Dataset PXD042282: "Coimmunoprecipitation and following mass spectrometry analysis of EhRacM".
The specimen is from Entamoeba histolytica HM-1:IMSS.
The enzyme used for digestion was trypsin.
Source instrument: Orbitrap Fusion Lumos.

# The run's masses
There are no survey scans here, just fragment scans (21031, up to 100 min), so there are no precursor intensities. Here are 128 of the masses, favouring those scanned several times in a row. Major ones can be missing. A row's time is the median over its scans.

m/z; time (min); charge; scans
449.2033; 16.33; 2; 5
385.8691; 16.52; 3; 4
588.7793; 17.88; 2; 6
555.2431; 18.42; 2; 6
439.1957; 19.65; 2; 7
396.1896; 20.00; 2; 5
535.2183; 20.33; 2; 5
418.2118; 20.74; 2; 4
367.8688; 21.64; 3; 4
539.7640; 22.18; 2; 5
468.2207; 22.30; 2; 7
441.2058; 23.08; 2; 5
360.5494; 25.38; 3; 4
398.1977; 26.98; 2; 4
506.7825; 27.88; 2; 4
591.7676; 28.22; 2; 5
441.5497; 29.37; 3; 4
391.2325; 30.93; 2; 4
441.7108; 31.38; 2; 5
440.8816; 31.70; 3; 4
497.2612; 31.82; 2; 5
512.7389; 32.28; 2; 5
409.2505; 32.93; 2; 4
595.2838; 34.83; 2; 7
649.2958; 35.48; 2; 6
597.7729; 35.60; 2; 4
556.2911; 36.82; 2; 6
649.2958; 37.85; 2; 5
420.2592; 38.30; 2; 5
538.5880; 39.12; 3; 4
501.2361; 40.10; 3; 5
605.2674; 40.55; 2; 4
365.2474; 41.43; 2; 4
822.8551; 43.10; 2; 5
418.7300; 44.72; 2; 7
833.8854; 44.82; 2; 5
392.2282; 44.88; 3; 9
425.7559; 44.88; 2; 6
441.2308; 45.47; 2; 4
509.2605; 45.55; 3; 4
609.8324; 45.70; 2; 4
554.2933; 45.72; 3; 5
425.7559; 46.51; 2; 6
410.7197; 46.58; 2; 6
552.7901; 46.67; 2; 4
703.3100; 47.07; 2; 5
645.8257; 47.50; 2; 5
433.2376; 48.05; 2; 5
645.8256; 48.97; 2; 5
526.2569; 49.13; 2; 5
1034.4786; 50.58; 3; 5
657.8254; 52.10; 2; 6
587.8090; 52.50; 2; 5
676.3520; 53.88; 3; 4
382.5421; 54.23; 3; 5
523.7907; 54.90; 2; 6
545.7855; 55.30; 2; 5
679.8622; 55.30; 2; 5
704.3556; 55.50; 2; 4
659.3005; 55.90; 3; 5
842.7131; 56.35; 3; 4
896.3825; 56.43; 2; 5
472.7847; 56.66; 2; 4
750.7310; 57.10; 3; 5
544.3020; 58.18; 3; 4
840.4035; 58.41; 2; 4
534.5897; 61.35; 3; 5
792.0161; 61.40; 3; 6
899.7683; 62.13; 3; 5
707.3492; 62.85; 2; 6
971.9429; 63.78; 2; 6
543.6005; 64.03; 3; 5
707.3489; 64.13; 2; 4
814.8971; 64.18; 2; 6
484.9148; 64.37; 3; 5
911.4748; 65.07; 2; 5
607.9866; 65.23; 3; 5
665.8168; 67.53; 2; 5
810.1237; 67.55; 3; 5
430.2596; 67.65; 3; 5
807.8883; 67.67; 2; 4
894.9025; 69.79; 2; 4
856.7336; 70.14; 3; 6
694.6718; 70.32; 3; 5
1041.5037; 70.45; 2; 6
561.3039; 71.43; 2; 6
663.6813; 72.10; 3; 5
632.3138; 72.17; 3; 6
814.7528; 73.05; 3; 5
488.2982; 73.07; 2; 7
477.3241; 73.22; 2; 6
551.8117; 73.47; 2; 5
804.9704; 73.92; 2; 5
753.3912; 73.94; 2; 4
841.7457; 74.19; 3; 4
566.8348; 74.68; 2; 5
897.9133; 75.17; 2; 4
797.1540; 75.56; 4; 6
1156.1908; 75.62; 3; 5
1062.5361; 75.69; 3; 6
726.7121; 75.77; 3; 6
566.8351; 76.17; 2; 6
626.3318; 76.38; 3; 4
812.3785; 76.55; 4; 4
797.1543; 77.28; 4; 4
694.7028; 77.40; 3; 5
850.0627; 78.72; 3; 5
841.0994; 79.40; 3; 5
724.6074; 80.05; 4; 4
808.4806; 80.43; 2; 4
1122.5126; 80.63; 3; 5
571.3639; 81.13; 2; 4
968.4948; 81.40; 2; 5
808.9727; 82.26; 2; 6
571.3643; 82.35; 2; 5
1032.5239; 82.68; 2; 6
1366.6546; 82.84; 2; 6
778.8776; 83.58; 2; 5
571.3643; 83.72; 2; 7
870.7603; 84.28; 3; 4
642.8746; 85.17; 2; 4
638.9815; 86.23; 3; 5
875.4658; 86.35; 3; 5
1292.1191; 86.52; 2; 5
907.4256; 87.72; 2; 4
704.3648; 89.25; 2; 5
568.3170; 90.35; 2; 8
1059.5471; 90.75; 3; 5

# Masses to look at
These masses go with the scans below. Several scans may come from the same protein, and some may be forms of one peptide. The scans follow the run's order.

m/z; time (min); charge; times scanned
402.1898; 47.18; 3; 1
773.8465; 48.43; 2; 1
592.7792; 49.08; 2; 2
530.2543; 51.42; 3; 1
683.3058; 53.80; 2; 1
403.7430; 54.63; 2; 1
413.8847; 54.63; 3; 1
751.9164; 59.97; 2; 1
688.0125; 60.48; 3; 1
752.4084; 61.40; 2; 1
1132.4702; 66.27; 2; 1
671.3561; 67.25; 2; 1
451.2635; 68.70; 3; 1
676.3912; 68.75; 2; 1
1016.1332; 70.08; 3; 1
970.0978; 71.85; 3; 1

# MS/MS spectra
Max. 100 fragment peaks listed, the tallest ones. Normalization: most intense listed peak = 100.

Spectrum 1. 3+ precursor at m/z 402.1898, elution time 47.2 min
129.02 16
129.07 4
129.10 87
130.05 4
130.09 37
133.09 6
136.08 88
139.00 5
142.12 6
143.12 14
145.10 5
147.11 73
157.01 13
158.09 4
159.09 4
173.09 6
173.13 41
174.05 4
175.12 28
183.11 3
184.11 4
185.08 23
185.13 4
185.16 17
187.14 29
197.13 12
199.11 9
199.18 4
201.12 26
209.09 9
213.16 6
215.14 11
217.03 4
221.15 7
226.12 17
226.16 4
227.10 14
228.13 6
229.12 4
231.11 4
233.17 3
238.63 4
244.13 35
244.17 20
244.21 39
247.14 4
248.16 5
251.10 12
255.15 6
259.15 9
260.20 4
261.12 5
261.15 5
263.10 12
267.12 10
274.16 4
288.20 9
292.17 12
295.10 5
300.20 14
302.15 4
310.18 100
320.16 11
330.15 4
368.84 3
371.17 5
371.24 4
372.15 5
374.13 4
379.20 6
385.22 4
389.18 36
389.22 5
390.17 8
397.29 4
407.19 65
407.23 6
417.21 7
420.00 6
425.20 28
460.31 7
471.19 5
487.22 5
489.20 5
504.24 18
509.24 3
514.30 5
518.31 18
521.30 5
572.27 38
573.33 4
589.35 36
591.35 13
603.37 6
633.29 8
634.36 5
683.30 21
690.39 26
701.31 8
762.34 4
Suggested sequence: DKYPEFDYK, firm, 99%
Source protein: Peptidase C1A papain C-terminal domain-containing protein (EHI_152220, C4LSR0)
Matched peaks: 147.11 (y1); 310.18 (y2); 425.20 (y3); 572.27 (y4); 701.31 (y5); 244.13 (b2); 407.19 (b3); 504.24 (b4); 633.29 (b5); 129.10 (y1-H2O); 130.09 (y1-NH3); 292.17 (y2-H2O); 683.30 (y5-H2O); 226.12 (b2-H2O); 227.10 (b2-NH3); 389.18 (b3-H2O); 390.17 (b3-NH3); 487.22 (b4-NH3); 762.34 (b6-H2O); 379.20 (a3); 261.12 (int YP); 263.10 (int FD); 389.22 (int KYP); 489.20 (int PEFD); 136.08 (immonium Y)
Probable co-eluting peptide: ITAFVPR (2+, m/z 402.24): 175.12 (y1); 215.14 (b2); 371.24 (y3); 518.31 (y4); 589.35 (y5); 690.39 (y6)

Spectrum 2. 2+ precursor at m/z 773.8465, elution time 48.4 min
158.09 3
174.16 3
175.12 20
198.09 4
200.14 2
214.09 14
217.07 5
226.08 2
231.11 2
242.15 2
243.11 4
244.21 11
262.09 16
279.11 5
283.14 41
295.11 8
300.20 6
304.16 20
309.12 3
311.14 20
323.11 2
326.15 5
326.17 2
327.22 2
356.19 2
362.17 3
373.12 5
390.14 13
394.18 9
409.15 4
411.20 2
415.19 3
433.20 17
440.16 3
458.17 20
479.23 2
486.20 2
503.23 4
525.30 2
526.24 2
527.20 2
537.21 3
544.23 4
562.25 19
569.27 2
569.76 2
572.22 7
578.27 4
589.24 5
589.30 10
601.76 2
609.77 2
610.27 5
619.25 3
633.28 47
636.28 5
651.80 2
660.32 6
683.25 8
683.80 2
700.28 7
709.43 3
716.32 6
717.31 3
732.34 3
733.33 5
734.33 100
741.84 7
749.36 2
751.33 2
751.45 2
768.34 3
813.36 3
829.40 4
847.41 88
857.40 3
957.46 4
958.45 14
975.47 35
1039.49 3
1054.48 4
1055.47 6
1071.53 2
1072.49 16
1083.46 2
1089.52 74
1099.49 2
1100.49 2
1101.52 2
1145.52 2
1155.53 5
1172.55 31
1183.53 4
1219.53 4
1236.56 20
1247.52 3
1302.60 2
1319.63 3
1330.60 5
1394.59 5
Suggested sequence: YFM(+15.99)NQLTAEEER, firm, 99%
Source protein: Peptidase C1A papain C-terminal domain-containing protein (EHI_152220, C4LSR0)
Matched peaks: 175.12 (y1); 304.16 (y2); 433.20 (y3); 562.25 (y4); 633.28 (y5); 734.33 (y6); 847.41 (y7); 975.47 (y8); 1089.52 (y9); 1236.56 (y10); 311.14 (b2); 458.17 (b3); 572.22 (b4); 700.28 (b5); 813.36 (b6); 158.09 (y1-NH3); 415.19 (y3-H2O); 716.32 (y6-H2O); 717.31 (y6-NH3); 829.40 (y7-H2O); 957.46 (y8-H2O); 958.45 (y8-NH3); 479.23 (y8-H2O 2+); 1072.49 (y9-NH3); 1172.55 (y10-CH4SO); 1219.53 (y10-NH3); 609.77 (y10-H2O 2+); 610.27 (y10-NH3 2+); 1319.63 (y11-CH4SO); 683.80 (y11-NH3 2+); 394.18 (b3-CH4SO); 440.16 (b3-H2O); 636.28 (b5-CH4SO); 683.25 (b5-NH3); 749.36 (b6-CH4SO); 283.14 (a2); 741.84 (p-CH4SO 2+); 242.15 (int QL); 243.11 (int NQ); 262.09 (int M(+15.99)N); 295.11 (int FM(+15.99)); 356.19 (int NQL); 390.14 (int M(+15.99)NQ); 409.15 (int FM(+15.99)N); 503.23 (int M(+15.99)NQL); 537.21 (int FM(+15.99)NQ)

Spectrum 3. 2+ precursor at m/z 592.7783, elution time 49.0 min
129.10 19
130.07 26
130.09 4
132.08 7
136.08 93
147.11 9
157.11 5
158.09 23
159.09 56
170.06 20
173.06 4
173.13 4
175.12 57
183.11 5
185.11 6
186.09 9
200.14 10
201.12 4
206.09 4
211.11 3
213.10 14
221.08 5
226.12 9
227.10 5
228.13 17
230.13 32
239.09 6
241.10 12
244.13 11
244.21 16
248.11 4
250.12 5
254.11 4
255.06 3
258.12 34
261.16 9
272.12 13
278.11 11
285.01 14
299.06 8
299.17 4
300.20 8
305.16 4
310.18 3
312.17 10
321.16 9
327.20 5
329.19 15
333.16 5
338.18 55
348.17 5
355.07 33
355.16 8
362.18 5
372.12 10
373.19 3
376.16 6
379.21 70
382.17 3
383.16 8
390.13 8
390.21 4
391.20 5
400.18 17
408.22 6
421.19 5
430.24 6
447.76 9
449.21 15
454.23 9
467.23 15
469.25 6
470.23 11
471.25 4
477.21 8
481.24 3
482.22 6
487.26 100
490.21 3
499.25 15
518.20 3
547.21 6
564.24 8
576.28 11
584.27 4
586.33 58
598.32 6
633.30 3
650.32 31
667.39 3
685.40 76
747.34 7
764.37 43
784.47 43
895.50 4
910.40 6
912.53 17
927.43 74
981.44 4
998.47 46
Suggested sequence: WAYNYPTNR, firm, 99%
Source protein: Peptidase C1A papain C-terminal domain-containing protein (EHI_152220, C4LSR0)
Matched peaks: 175.12 (y1); 390.21 (y3); 487.26 (y4); 650.32 (y5); 764.37 (y6); 927.43 (y7); 998.47 (y8); 258.12 (b2); 421.19 (b3); 157.11 (y1-H2O); 158.09 (y1-NH3); 373.19 (y3-NH3); 469.25 (y4-H2O); 470.23 (y4-NH3); 633.30 (y5-NH3); 747.34 (y6-NH3); 910.40 (y7-NH3); 981.44 (y8-NH3); 518.20 (b4-NH3); 230.13 (a2); 584.27 (p-NH3 2+); 250.12 (int YN-CO); 278.11 (int YN); 136.08 (immonium Y); 159.09 (immonium W)

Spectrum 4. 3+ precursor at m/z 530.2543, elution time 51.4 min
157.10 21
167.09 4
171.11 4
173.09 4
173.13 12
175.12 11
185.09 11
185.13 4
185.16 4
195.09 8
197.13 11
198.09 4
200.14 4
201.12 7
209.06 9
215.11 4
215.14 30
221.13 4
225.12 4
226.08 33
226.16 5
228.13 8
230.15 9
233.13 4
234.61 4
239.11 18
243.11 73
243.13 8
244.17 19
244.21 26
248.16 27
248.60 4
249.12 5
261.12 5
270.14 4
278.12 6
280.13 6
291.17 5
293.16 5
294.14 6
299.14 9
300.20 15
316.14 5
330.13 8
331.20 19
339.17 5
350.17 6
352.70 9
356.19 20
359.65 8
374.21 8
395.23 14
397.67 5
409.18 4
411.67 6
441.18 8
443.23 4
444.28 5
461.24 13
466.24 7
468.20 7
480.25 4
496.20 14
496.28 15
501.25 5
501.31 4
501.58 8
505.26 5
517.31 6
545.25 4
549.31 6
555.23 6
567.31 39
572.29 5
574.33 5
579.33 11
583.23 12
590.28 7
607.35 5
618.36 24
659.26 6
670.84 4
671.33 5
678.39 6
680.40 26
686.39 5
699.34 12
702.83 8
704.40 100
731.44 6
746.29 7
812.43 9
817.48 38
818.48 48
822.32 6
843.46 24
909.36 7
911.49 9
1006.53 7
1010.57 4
Suggested sequence: SPM(+15.99)NHYYIATFTK, firm, 99%
Source protein: Peptidase C1A papain C-terminal domain-containing protein (EHI_152220, C4LSR0)
Matched peaks: 248.16 (y2); 395.23 (y3); 496.28 (y4); 567.31 (y5); 680.40 (y6); 843.46 (y7); 1006.53 (y8); 572.29 (y9 2+); 702.83 (y11 2+); 185.09 (b2); 583.23 (b5); 746.29 (b6); 909.36 (b7); 230.15 (y2-H2O); 549.31 (y5-H2O); 670.84 (y11-CH4SO 2+); 157.10 (a2); 555.23 (a5); 350.17 (int TFT); 496.20 (int PM(+15.99)NH); 659.26 (int PM(+15.99)NHY); 822.32 (int PM(+15.99)NHYY)
Probable co-eluting peptide: NQLPYLSPK (2+, m/z 530.30): 243.11 (b2); 244.17 (y2); 331.20 (y3); 356.19 (b3); 444.28 (y4); 607.35 (y5); 704.40 (y6); 817.48 (y7)

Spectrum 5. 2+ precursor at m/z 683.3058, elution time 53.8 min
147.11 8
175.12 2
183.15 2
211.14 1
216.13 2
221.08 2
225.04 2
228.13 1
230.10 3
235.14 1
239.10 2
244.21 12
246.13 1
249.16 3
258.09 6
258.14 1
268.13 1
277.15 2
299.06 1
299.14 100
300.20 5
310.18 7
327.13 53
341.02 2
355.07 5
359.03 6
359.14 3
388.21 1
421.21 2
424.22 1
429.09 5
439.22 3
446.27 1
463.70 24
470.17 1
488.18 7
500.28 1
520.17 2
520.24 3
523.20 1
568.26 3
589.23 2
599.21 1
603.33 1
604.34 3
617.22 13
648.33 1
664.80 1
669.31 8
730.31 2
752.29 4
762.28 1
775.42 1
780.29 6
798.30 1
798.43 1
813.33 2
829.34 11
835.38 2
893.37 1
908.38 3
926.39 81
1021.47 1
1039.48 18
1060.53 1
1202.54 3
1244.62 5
Suggested sequence: YYLPC(+57.02)TEEYK, firm, 99%
Source protein: Peptidase C1A papain C-terminal domain-containing protein (EHI_152220, C4LSR0)
Matched peaks: 147.11 (y1); 310.18 (y2); 439.22 (y3); 568.26 (y4); 669.31 (y5); 829.34 (y6); 926.39 (y7); 463.70 (y7 2+); 1039.48 (y8); 520.24 (y8 2+); 1202.54 (y9); 327.13 (b2); 421.21 (y3-H2O); 908.38 (y7-H2O); 1021.47 (y8-H2O); 299.14 (a2); 183.15 (int LP-CO); 211.14 (int LP); 230.10 (int PC(+57.02)-CO); 249.16 (int YL-CO); 258.09 (int PC(+57.02)); 277.15 (int YL); 359.14 (int PC(+57.02)T); 488.18 (int PC(+57.02)TE); 520.17 (int C(+57.02)TEE); 523.20 (int TEEY); 617.22 (int PC(+57.02)TEE); 780.29 (int PC(+57.02)TEEY)
Probable co-eluting peptide: YYYVSKPSPDSISDGTLR (3+, m/z 683.34): 175.12 (y1); 446.27 (y4); 648.33 (y6); 1060.53 (y10); 1244.62 (y12)

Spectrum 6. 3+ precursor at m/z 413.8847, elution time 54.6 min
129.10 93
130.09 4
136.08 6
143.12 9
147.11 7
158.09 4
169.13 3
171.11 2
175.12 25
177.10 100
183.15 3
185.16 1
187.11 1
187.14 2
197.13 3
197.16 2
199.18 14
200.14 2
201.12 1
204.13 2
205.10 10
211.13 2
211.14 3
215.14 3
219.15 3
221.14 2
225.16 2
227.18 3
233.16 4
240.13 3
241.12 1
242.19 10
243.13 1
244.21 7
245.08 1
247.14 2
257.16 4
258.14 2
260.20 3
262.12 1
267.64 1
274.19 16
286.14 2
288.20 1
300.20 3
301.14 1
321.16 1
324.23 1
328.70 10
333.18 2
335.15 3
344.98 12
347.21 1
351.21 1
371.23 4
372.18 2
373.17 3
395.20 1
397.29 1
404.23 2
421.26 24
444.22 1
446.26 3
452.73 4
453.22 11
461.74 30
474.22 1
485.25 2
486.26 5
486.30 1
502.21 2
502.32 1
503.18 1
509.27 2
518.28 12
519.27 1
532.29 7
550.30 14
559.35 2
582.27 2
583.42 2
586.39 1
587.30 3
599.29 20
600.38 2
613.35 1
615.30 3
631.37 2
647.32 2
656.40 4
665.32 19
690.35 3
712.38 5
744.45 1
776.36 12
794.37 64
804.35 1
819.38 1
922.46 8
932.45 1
Suggested sequence: GFLKEDEFVR, firm, 99%
Source protein: Peptidase C1A papain C-terminal domain-containing protein (EHI_152220, C4LSR0)
Matched peaks: 175.12 (y1); 274.19 (y2); 421.26 (y3); 211.13 (y3 2+); 550.30 (y4); 665.32 (y5); 794.37 (y6); 922.46 (y7); 461.74 (y7 2+); 518.28 (y8 2+); 205.10 (b2); 690.35 (b6); 819.38 (b7); 158.09 (y1-NH3); 257.16 (y2-NH3); 404.23 (y3-NH3); 532.29 (y4-H2O); 647.32 (y5-H2O); 776.36 (y6-H2O); 452.73 (y7-H2O 2+); 453.22 (y7-NH3 2+); 509.27 (y8-H2O 2+); 177.10 (a2); 219.15 (int FV-CO); 240.13 (int KE-H2O); 242.19 (int LK); 245.08 (int ED); 247.14 (int FV); 258.14 (int KE); 371.23 (int LKE); 373.17 (int KED); 486.26 (int LKED); 502.21 (int KEDE)

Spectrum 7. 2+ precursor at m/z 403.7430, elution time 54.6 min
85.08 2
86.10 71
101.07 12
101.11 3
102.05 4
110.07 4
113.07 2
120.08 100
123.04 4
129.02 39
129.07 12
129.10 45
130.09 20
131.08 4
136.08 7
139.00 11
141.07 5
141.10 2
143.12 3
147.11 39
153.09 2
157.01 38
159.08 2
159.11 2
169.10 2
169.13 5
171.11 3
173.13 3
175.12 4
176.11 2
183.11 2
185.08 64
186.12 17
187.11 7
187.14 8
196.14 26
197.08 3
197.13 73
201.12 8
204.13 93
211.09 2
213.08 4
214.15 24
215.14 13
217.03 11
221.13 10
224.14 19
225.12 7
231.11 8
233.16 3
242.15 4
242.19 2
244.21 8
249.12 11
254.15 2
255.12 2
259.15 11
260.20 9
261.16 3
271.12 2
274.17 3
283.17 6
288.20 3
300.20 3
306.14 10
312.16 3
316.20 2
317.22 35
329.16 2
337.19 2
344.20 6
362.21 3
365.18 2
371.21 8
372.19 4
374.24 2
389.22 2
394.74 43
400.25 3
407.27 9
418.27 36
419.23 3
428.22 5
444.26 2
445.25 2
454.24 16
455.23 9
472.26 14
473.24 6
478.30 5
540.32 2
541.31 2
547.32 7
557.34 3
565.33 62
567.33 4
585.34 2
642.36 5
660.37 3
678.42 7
Suggested sequence: QLFTIGK, firm, 99%
Source protein: Ubiquitin-activating enzyme, putative (EHI_020270, C4M7T9)
Matched peaks: 147.11 (y1); 204.13 (y2); 317.22 (y3); 418.27 (y4); 565.33 (y5); 283.17 (y5 2+); 678.42 (y6); 242.15 (b2); 389.22 (b3); 660.37 (b6); 129.10 (y1-H2O); 130.09 (y1-NH3); 186.12 (y2-H2O); 187.11 (y2-NH3); 400.25 (y4-H2O); 201.12 (y4-NH3 2+); 547.32 (y5-H2O); 274.17 (y5-H2O 2+); 224.14 (b2-H2O); 225.12 (b2-NH3); 371.21 (b3-H2O); 372.19 (b3-NH3); 472.26 (b4-H2O); 473.24 (b4-NH3); 585.34 (b5-H2O); 642.36 (b6-H2O); 101.07 (a1); 214.15 (a2); 394.74 (p-H2O 2+); 143.12 (int IG-CO); 171.11 (int IG); 187.14 (int TI-CO); 197.13 (int TI-H2O); 215.14 (int TI); 221.13 (int FT-CO); 231.11 (int FT-H2O); 233.16 (int LF-CO); 249.12 (int FT); 261.16 (int LF); 344.20 (int LFT-H2O); 362.21 (int LFT); 419.23 (int FTIG); 86.10 (immonium L/I); 101.11 (immonium K); 120.08 (immonium F)

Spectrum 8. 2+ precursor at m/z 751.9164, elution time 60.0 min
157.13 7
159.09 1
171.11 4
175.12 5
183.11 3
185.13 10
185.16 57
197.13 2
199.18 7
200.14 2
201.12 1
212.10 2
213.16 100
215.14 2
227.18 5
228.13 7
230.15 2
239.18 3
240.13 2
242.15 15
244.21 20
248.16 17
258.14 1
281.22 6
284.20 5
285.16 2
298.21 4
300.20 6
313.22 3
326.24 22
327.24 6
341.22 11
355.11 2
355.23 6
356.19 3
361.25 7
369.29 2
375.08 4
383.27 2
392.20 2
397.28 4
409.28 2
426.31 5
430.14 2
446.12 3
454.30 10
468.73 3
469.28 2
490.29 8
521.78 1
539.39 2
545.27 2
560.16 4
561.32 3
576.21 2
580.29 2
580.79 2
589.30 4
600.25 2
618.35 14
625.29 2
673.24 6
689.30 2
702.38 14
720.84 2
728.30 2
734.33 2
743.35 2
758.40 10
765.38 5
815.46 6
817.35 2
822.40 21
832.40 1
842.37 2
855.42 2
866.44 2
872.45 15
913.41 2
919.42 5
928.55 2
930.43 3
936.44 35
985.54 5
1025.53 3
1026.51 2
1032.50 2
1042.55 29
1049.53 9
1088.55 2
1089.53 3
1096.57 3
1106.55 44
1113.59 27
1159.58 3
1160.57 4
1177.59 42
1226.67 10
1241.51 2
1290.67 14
Suggested sequence: VLIAGLNGM(+15.99)GAEITK, firm, 99%
Source protein: Ubiquitin-activating enzyme, putative (EHI_020270, C4M7T9)
Matched peaks: 248.16 (y2); 361.25 (y3); 490.29 (y4); 561.32 (y5); 618.35 (y6); 765.38 (y7); 822.40 (y8); 936.44 (y9); 468.73 (y9 2+); 1049.53 (y10); 1106.55 (y11); 1177.59 (y12); 589.30 (y12 2+); 1290.67 (y13); 702.38 (y14 2+); 213.16 (b2); 326.24 (b3); 397.28 (b4); 454.30 (b5); 230.15 (y2-H2O); 758.40 (y8-CH4SO); 872.45 (y9-CH4SO); 919.42 (y9-NH3); 985.54 (y10-CH4SO); 1032.50 (y10-NH3); 1042.55 (y11-CH4SO); 1088.55 (y11-H2O); 1089.53 (y11-NH3); 545.27 (y11-NH3 2+); 1113.59 (y12-CH4SO); 1159.58 (y12-H2O); 1160.57 (y12-NH3); 580.29 (y12-H2O 2+); 580.79 (y12-NH3 2+); 1226.67 (y13-CH4SO); 185.16 (a2); 369.29 (a4); 426.31 (a5); 157.13 (int IA-CO); 171.11 (int GL); 185.13 (int IA); 197.13 (int IT-H2O); 199.18 (int LI-CO); 200.14 (int LN-CO); 215.14 (int IT); 227.18 (int LI); 228.13 (int LN); 242.15 (int IAG); 285.16 (int GLN); 298.21 (int LIA); 355.23 (int LIAG); 356.19 (int AGLN)

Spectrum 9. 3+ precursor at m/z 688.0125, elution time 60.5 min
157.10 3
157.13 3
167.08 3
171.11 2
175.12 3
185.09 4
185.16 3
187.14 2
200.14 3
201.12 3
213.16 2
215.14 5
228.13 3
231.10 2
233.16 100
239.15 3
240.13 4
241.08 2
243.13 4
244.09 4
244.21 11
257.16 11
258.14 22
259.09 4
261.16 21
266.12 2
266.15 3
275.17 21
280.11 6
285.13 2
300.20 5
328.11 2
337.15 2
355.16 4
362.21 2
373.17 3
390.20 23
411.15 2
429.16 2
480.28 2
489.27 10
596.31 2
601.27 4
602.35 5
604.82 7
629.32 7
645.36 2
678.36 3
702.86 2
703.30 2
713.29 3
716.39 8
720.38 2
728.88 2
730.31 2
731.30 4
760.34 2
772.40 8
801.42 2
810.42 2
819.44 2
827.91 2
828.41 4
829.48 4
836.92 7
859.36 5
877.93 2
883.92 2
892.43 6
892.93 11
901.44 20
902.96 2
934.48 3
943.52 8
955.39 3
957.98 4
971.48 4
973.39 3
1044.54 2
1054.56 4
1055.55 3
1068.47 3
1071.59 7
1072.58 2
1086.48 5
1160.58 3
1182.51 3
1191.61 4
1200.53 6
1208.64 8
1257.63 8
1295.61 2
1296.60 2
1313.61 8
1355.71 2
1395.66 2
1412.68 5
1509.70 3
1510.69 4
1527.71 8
Suggested sequence: FIEESTFHQNLNLVDQK, firm, 99%
Source protein: Peptidase C1A papain C-terminal domain-containing protein (EHI_152220, C4LSR0)
Matched peaks: 275.17 (y2); 489.27 (y4); 602.35 (y5); 716.39 (y6); 829.48 (y7); 943.52 (y8); 1208.64 (y10); 604.82 (y10 2+); 1355.71 (y11); 678.36 (y11 2+); 728.88 (y12 2+); 772.40 (y13 2+); 901.44 (y15 2+); 957.98 (y16 2+); 261.16 (b2); 390.20 (b3); 836.92 (b14 2+); 257.16 (y2-H2O); 258.14 (y2-NH3); 373.17 (y3-NH3); 1054.56 (y9-NH3); 1191.61 (y10-NH3); 596.31 (y10-NH3 2+); 892.43 (y15-H2O 2+); 892.93 (y15-NH3 2+); 827.91 (b14-H2O 2+); 828.41 (b14-NH3 2+); 233.16 (a2); 362.21 (a3); 185.16 (int LV-CO); 200.14 (int NL-CO); 213.16 (int LV); 215.14 (int IE-CO); 228.13 (int NL); 231.10 (int EE-CO); 241.08 (int EE-H2O); 243.13 (int IE); 244.09 (int DQ); 259.09 (int EE); 266.12 (int HQ); 285.13 (int FH)

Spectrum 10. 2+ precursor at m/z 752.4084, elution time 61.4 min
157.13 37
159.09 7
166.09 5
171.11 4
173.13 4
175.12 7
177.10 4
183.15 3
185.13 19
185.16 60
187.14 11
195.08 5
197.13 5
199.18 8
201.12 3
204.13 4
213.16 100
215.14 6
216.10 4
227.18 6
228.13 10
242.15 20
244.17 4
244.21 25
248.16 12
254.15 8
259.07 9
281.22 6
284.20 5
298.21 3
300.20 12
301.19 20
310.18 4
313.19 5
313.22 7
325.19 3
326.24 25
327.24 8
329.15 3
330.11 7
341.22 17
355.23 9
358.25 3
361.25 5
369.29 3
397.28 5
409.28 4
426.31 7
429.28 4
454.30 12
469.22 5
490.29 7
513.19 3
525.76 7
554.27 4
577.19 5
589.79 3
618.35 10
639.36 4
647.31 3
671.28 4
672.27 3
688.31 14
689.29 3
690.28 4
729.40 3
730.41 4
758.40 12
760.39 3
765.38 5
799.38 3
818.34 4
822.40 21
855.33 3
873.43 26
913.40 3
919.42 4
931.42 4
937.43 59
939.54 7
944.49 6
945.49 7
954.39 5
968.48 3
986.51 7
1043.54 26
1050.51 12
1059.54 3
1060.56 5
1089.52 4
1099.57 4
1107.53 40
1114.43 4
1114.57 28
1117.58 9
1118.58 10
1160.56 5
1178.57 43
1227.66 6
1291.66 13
Against scan 8, this peptide measures about 0.98 Da heavier. Shared peaks include scan 8's b4, b5, y2, y3, y4, y6, y7 and y8. Shifted by that mass, divided by the ion's charge: scan 8's y9 to 937.43, y9 2+ to 469.22, y10 to 1050.51, y11 to 1107.53, y12 to 1178.57.
Suggested sequence: VLIAGLN(+0.98)GM(+15.99)GAEITK, firm, 99%
Source protein: Ubiquitin-activating enzyme, putative (EHI_020270, C4M7T9)
Matched peaks: 248.16 (y2); 361.25 (y3); 490.29 (y4); 618.35 (y6); 765.38 (y7); 822.40 (y8); 937.43 (y9); 469.22 (y9 2+); 1050.51 (y10); 525.76 (y10 2+); 1107.53 (y11); 554.27 (y11 2+); 1178.57 (y12); 589.79 (y12 2+); 1291.66 (y13); 213.16 (b2); 326.24 (b3); 397.28 (b4); 454.30 (b5); 758.40 (y8-CH4SO); 873.43 (y9-CH4SO); 919.42 (y9-H2O); 986.51 (y10-CH4SO); 1043.54 (y11-CH4SO); 1089.52 (y11-H2O); 1114.57 (y12-CH4SO); 1160.56 (y12-H2O); 1227.66 (y13-CH4SO); 185.16 (a2); 369.29 (a4); 426.31 (a5); 157.13 (int IA-CO); 171.11 (int GL); 185.13 (int IA); 187.14 (int IT-CO); 197.13 (int IT-H2O); 199.18 (int LI-CO); 215.14 (int IT); 227.18 (int LI); 242.15 (int IAG); 298.21 (int LIA); 355.23 (int LIAG)

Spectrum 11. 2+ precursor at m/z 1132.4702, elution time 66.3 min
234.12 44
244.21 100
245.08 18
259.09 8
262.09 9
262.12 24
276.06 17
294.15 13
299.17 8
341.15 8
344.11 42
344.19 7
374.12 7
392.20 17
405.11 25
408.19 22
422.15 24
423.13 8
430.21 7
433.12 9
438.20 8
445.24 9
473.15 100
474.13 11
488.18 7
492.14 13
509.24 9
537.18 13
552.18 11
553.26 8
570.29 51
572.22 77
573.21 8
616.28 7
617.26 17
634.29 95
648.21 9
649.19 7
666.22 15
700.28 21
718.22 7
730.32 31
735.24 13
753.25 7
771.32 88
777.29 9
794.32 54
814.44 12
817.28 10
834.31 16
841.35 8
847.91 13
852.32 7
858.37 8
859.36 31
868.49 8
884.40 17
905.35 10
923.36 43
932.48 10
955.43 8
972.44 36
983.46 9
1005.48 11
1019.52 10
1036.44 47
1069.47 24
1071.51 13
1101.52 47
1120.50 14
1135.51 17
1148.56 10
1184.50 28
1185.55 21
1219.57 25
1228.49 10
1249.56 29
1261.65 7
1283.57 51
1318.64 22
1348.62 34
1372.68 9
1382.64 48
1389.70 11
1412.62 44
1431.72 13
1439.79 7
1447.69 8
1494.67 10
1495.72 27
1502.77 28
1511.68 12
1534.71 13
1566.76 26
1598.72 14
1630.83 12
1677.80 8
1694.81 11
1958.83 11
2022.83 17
Suggested sequence: NFC(+57.02)DESVYNVIEC(+57.02)PENM(+15.99)K, firm, 99%
Source protein: Peptidase C1A papain C-terminal domain-containing protein (EHI_152220, C4LSR0)
Matched peaks: 294.15 (y2); 408.19 (y3); 634.29 (y5); 794.32 (y6); 923.36 (y7); 1036.44 (y8); 1135.51 (y9); 1249.56 (y10); 1412.62 (y11); 1511.68 (y12); 1598.72 (y13); 262.12 (b2); 422.15 (b3); 537.18 (b4); 666.22 (b5); 753.25 (b6); 852.32 (b7); 1228.49 (b10); 344.19 (y3-CH4SO); 570.29 (y5-CH4SO); 616.28 (y5-H2O); 617.26 (y5-NH3); 730.32 (y6-CH4SO); 777.29 (y6-NH3); 859.36 (y7-CH4SO); 905.35 (y7-H2O); 972.44 (y8-CH4SO); 1071.51 (y9-CH4SO); 1185.55 (y10-CH4SO); 1348.62 (y11-CH4SO); 1447.69 (y12-CH4SO); 1494.67 (y12-NH3); 648.21 (b5-H2O); 649.19 (b5-NH3); 735.24 (b6-H2O); 834.31 (b7-H2O); 234.12 (a2); 341.15 (int PEN); 405.11 (int C(+57.02)DE); 423.13 (int FC(+57.02)D); 488.18 (int PENM(+15.99)); 492.14 (int C(+57.02)DES); 552.18 (int FC(+57.02)DE)

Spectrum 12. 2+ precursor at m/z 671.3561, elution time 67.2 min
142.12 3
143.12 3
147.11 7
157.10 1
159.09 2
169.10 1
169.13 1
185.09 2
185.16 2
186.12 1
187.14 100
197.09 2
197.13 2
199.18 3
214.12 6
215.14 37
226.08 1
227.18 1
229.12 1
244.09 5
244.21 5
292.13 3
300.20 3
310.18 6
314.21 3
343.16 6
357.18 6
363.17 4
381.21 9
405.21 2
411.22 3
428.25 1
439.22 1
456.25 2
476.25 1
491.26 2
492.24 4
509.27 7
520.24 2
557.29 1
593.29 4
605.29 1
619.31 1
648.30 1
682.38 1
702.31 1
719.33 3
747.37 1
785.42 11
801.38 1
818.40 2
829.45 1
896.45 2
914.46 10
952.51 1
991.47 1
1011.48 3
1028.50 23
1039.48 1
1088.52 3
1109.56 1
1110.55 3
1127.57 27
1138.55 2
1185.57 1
Suggested sequence: TIVNELYQAYK, firm, 99%
Source protein: Peptidase C1A papain C-terminal domain-containing protein (EHI_152220, C4LSR0)
Matched peaks: 147.11 (y1); 310.18 (y2); 381.21 (y3); 509.27 (y4); 785.42 (y6); 914.46 (y7); 1028.50 (y8); 1127.57 (y9); 215.14 (b2); 314.21 (b3); 428.25 (b4); 557.29 (b5); 491.26 (y4-H2O); 492.24 (y4-NH3); 896.45 (y7-H2O); 1011.48 (y8-NH3); 1109.56 (y9-H2O); 1110.55 (y9-NH3); 197.13 (b2-H2O); 411.22 (b4-NH3); 187.14 (a2); 186.12 (int VN-CO); 214.12 (int VN); 226.08 (int NE-H2O); 244.09 (int NE); 292.13 (int YQ); 343.16 (int VNE); 357.18 (int NEL); 363.17 (int YQA); 405.21 (int LYQ); 476.25 (int LYQA); 520.24 (int NELY)

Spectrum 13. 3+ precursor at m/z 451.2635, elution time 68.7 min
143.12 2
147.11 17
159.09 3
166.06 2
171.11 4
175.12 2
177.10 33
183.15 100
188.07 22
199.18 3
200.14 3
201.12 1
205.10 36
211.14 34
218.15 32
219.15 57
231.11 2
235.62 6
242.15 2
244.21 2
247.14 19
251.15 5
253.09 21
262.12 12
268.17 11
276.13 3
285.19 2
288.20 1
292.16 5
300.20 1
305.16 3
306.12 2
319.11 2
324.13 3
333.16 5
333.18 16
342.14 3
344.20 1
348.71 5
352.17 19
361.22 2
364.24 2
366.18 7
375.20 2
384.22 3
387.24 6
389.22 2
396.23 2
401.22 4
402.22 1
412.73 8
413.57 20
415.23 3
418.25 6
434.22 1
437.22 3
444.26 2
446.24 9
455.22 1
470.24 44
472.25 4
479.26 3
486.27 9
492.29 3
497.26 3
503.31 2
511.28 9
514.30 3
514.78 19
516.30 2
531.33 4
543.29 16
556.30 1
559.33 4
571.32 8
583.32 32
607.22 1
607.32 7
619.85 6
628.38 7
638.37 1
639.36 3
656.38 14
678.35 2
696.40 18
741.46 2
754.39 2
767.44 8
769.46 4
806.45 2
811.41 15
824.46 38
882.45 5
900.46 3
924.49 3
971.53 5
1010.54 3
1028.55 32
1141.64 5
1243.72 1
Suggested sequence: IPIGFGALIHDAK, firm, 99%
Source protein: Peptidase C1A papain C-terminal domain-containing protein (EHI_152220, C4LSR0)
Matched peaks: 147.11 (y1); 218.15 (y2); 333.18 (y3); 470.24 (y4); 235.62 (y4 2+); 583.32 (y5); 292.16 (y5 2+); 696.40 (y6); 348.71 (y6 2+); 767.44 (y7); 384.22 (y7 2+); 824.46 (y8); 412.73 (y8 2+); 971.53 (y9); 486.27 (y9 2+); 1028.55 (y10); 514.78 (y10 2+); 1141.64 (y11); 571.32 (y11 2+); 619.85 (y12 2+); 413.57 (y12 3+); 211.14 (b2); 656.38 (b7); 769.46 (b8); 200.14 (y2-H2O); 201.12 (y2-NH3); 806.45 (y8-H2O); 1010.54 (y10-H2O); 638.37 (b7-H2O); 183.15 (a2); 628.38 (a7); 741.46 (a8); 143.12 (int IG-CO); 171.11 (int IG); 177.10 (int GF-CO); 205.10 (int GF); 242.15 (int GAL); 251.15 (int IH); 253.09 (int HD); 262.12 (int GFG); 268.17 (int PIG); 276.13 (int FGA); 324.13 (int HDA); 333.16 (int GFGA); 364.24 (int LIH); 366.18 (int IHD); 375.20 (int IGFG); 389.22 (int FGAL); 415.23 (int PIGF); 437.22 (int IHDA); 472.25 (int PIGFG); 479.26 (int LIHD); 543.29 (int PIGFGA)

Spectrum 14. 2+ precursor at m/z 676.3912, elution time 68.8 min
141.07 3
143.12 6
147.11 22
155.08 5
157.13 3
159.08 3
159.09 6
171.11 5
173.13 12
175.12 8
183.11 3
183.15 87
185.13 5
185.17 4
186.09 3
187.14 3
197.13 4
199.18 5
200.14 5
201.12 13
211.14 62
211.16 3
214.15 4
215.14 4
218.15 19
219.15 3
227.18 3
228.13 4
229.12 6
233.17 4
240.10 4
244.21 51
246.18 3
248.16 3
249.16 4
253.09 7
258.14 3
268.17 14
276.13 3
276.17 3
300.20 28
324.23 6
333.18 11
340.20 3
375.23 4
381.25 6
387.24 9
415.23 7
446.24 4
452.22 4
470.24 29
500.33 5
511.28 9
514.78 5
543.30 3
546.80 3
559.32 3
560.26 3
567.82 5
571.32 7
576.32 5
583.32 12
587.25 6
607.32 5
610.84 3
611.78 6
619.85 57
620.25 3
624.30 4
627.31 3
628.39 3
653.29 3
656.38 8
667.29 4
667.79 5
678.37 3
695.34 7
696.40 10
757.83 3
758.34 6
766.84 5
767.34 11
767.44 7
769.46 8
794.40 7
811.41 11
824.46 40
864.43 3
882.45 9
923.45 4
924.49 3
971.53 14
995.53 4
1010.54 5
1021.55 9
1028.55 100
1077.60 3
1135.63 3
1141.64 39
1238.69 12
Same neutral mass as scan 13, at another charge and at about the same time. Recurring here: that scan's y7, y8, y9, y10, y10 2+, y11, y11 2+ and y12 2+.
Suggested sequence: IPIGFGALIHDAK, firm, 99%
Source protein: Peptidase C1A papain C-terminal domain-containing protein (EHI_152220, C4LSR0)
Matched peaks: 147.11 (y1); 218.15 (y2); 333.18 (y3); 470.24 (y4); 583.32 (y5); 696.40 (y6); 767.44 (y7); 824.46 (y8); 971.53 (y9); 1028.55 (y10); 514.78 (y10 2+); 1141.64 (y11); 571.32 (y11 2+); 1238.69 (y12); 619.85 (y12 2+); 211.14 (b2); 324.23 (b3); 381.25 (b4); 656.38 (b7); 769.46 (b8); 567.82 (b11 2+); 200.14 (y2-H2O); 201.12 (y2-NH3); 452.22 (y4-H2O); 1010.54 (y10-H2O); 610.84 (y12-H2O 2+); 183.15 (a2); 628.39 (a7); 143.12 (int IG-CO); 157.13 (int AL-CO); 171.11 (int IG); 185.13 (int AL); 199.18 (int LI-CO); 227.18 (int LI); 253.09 (int HD); 268.17 (int PIG); 276.13 (int FGA); 415.23 (int PIGF); 543.30 (int PIGFGA)

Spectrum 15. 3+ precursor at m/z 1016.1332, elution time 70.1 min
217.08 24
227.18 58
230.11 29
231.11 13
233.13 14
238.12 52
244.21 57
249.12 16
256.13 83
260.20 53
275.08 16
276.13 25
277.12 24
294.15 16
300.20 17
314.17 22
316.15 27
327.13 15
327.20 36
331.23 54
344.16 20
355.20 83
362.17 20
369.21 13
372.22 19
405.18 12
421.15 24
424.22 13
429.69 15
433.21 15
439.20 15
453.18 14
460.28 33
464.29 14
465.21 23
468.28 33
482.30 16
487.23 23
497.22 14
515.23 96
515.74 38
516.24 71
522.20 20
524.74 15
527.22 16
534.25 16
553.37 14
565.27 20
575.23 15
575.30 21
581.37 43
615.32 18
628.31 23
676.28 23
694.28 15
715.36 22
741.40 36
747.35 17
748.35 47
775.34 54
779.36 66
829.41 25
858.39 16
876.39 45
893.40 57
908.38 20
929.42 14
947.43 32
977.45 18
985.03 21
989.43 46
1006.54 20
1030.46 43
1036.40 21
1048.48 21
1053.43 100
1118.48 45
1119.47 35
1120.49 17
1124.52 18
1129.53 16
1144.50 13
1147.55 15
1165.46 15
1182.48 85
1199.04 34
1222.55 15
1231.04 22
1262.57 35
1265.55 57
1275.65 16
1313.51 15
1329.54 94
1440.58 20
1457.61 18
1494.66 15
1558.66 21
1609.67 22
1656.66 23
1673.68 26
Suggested sequence: ILPSAVC(+57.02)PYTATVDTQFEC(+57.02)NGM(+15.99)DEALK, firm, 99%
Source protein: Peptidase C1A papain C-terminal domain-containing protein (EHI_152220, C4LSR0)
Matched peaks: 260.20 (y2); 331.23 (y3); 460.28 (y4); 575.30 (y5); 779.36 (y7); 893.40 (y8); 1053.43 (y9); 527.22 (y9 2+); 1182.48 (y10); 1329.54 (y11); 1457.61 (y12); 1558.66 (y13); 1673.68 (y14); 227.18 (b2); 482.30 (b5); 581.37 (b6); 741.40 (b7); 715.36 (y7-CH4SO); 829.41 (y8-CH4SO); 989.43 (y9-CH4SO); 1036.40 (y9-NH3); 1118.48 (y10-CH4SO); 1265.55 (y11-CH4SO); 1440.58 (y12-NH3); 1494.66 (y13-CH4SO); 1609.67 (y14-CH4SO); 1656.66 (y14-NH3); 1144.50 (y20-H2O 2+); 464.29 (b5-H2O); 553.37 (a6); 238.12 (int PSA-H2O); 256.13 (int PSA); 314.17 (int EAL); 316.15 (int TVD); 344.16 (int PYT-H2O); 355.20 (int PSAV); 362.17 (int PYT); 369.21 (int LPSA); 405.18 (int QFE); 421.15 (int C(+57.02)PY); 433.21 (int PYTA); 515.23 (int PSAVC(+57.02)); 522.20 (int C(+57.02)PYT); 534.25 (int PYTAT)

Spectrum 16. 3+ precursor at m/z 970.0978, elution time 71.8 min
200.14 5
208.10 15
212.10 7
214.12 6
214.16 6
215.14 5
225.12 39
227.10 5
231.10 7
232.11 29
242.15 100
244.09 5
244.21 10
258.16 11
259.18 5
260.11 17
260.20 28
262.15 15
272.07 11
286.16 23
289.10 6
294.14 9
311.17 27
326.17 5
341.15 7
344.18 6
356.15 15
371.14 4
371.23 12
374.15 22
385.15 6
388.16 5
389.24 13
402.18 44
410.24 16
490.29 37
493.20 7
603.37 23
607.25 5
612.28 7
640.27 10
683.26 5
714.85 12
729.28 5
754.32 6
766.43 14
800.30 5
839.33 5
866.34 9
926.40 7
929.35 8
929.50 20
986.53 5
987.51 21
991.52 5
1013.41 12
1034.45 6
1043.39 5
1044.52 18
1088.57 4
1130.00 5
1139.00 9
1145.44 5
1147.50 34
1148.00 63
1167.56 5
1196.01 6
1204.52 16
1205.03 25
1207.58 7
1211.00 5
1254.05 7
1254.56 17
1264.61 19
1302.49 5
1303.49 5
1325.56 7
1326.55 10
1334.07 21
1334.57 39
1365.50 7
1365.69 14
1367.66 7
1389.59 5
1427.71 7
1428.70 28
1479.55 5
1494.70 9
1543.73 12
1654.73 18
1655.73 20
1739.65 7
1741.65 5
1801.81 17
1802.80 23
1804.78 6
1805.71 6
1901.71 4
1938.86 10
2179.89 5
Suggested sequence: LQC(+57.02)VNPEEHFC(+57.02)ETGYDYYLTELK, firm, 99%
Source protein: Peptidase C1A papain C-terminal domain-containing protein (EHI_152220, C4LSR0)
Matched peaks: 260.20 (y2); 389.24 (y3); 490.29 (y4); 603.37 (y5); 766.43 (y6); 929.50 (y7); 1044.52 (y8); 1207.58 (y9); 1264.61 (y10); 1494.70 (y12); 1654.73 (y13); 1801.81 (y14); 1938.86 (y15); 1034.45 (y16 2+); 1147.50 (y18 2+); 1204.52 (y19 2+); 1254.05 (y20 2+); 1334.07 (y21 2+); 242.15 (b2); 402.18 (b3); 1254.56 (b10); 371.23 (y3-H2O); 1139.00 (y18-NH3 2+); 1196.01 (y19-NH3 2+); 1325.56 (y21-NH3 2+); 1389.59 (y22-NH3 2+); 225.12 (b2-NH3); 385.15 (b3-NH3); 214.16 (a2); 212.10 (int NP); 214.12 (int VN); 215.14 (int LT); 227.10 (int PE); 231.10 (int ET); 232.11 (int C(+57.02)V-CO); 260.11 (int C(+57.02)V); 289.10 (int QC(+57.02)); 311.17 (int VNP); 326.17 (int LTE-H2O); 341.15 (int NPE); 344.18 (int LTE); 356.15 (int PEE); 374.15 (int C(+57.02)VN); 388.16 (int QC(+57.02)V); 493.20 (int PEEH); 640.27 (int PEEHF); 800.30 (int PEEHFC(+57.02)); 1148.00 (y18 2+ isotope); 1205.03 (y19 2+ isotope); 1334.57 (y21 2+ isotope); 1655.73 (y13 isotope); 1802.80 (y14 isotope)

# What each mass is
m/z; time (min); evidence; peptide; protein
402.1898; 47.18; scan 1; DKYPEFDYK; Peptidase C1A papain C-terminal domain-containing protein (C4LSR0)
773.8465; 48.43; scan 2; YFM(+15.99)NQLTAEEER; Peptidase C1A papain C-terminal domain-containing protein (C4LSR0)
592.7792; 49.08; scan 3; WAYNYPTNR; Peptidase C1A papain C-terminal domain-containing protein (C4LSR0)
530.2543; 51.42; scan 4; SPM(+15.99)NHYYIATFTK; Peptidase C1A papain C-terminal domain-containing protein (C4LSR0)
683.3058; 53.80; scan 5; YYLPC(+57.02)TEEYK; Peptidase C1A papain C-terminal domain-containing protein (C4LSR0)
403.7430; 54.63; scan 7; QLFTIGK; Ubiquitin-activating enzyme, putative (C4M7T9)
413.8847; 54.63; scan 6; GFLKEDEFVR; Peptidase C1A papain C-terminal domain-containing protein (C4LSR0)
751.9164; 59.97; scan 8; VLIAGLNGM(+15.99)GAEITK; Ubiquitin-activating enzyme, putative (C4M7T9)
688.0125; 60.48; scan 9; FIEESTFHQNLNLVDQK; Peptidase C1A papain C-terminal domain-containing protein (C4LSR0)
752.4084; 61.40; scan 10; VLIAGLN(+0.98)GM(+15.99)GAEITK; Ubiquitin-activating enzyme, putative (C4M7T9)
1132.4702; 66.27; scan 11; NFC(+57.02)DESVYNVIEC(+57.02)PENM(+15.99)K; Peptidase C1A papain C-terminal domain-containing protein (C4LSR0)
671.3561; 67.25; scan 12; TIVNELYQAYK; Peptidase C1A papain C-terminal domain-containing protein (C4LSR0)
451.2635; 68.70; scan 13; IPIGFGALIHDAK; Peptidase C1A papain C-terminal domain-containing protein (C4LSR0)
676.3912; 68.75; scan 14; IPIGFGALIHDAK; Peptidase C1A papain C-terminal domain-containing protein (C4LSR0)
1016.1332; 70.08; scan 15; ILPSAVC(+57.02)PYTATVDTQFEC(+57.02)NGM(+15.99)DEALK; Peptidase C1A papain C-terminal domain-containing protein (C4LSR0)
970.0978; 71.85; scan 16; LQC(+57.02)VNPEEHFC(+57.02)ETGYDYYLTELK; Peptidase C1A papain C-terminal domain-containing protein (C4LSR0)

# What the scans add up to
- Scans 1, 2, 3, 4, 5, 6, 9, 11, 12, 13, 14, 15 and 16: 12 peptides of Peptidase C1A papain C-terminal domain-containing protein (EHI_152220, C4LSR0). These scans cover residues 21-29, 59-68, 119-145, 174-214, 297-308, 336-369, 374-386 and 467-492 of its 502 residues.
- Scans 7, 8 and 10: 2 peptides of Ubiquitin-activating enzyme, putative (EHI_020270, C4M7T9). These scans cover residues 13-19 and 30-44 of its 984 residues.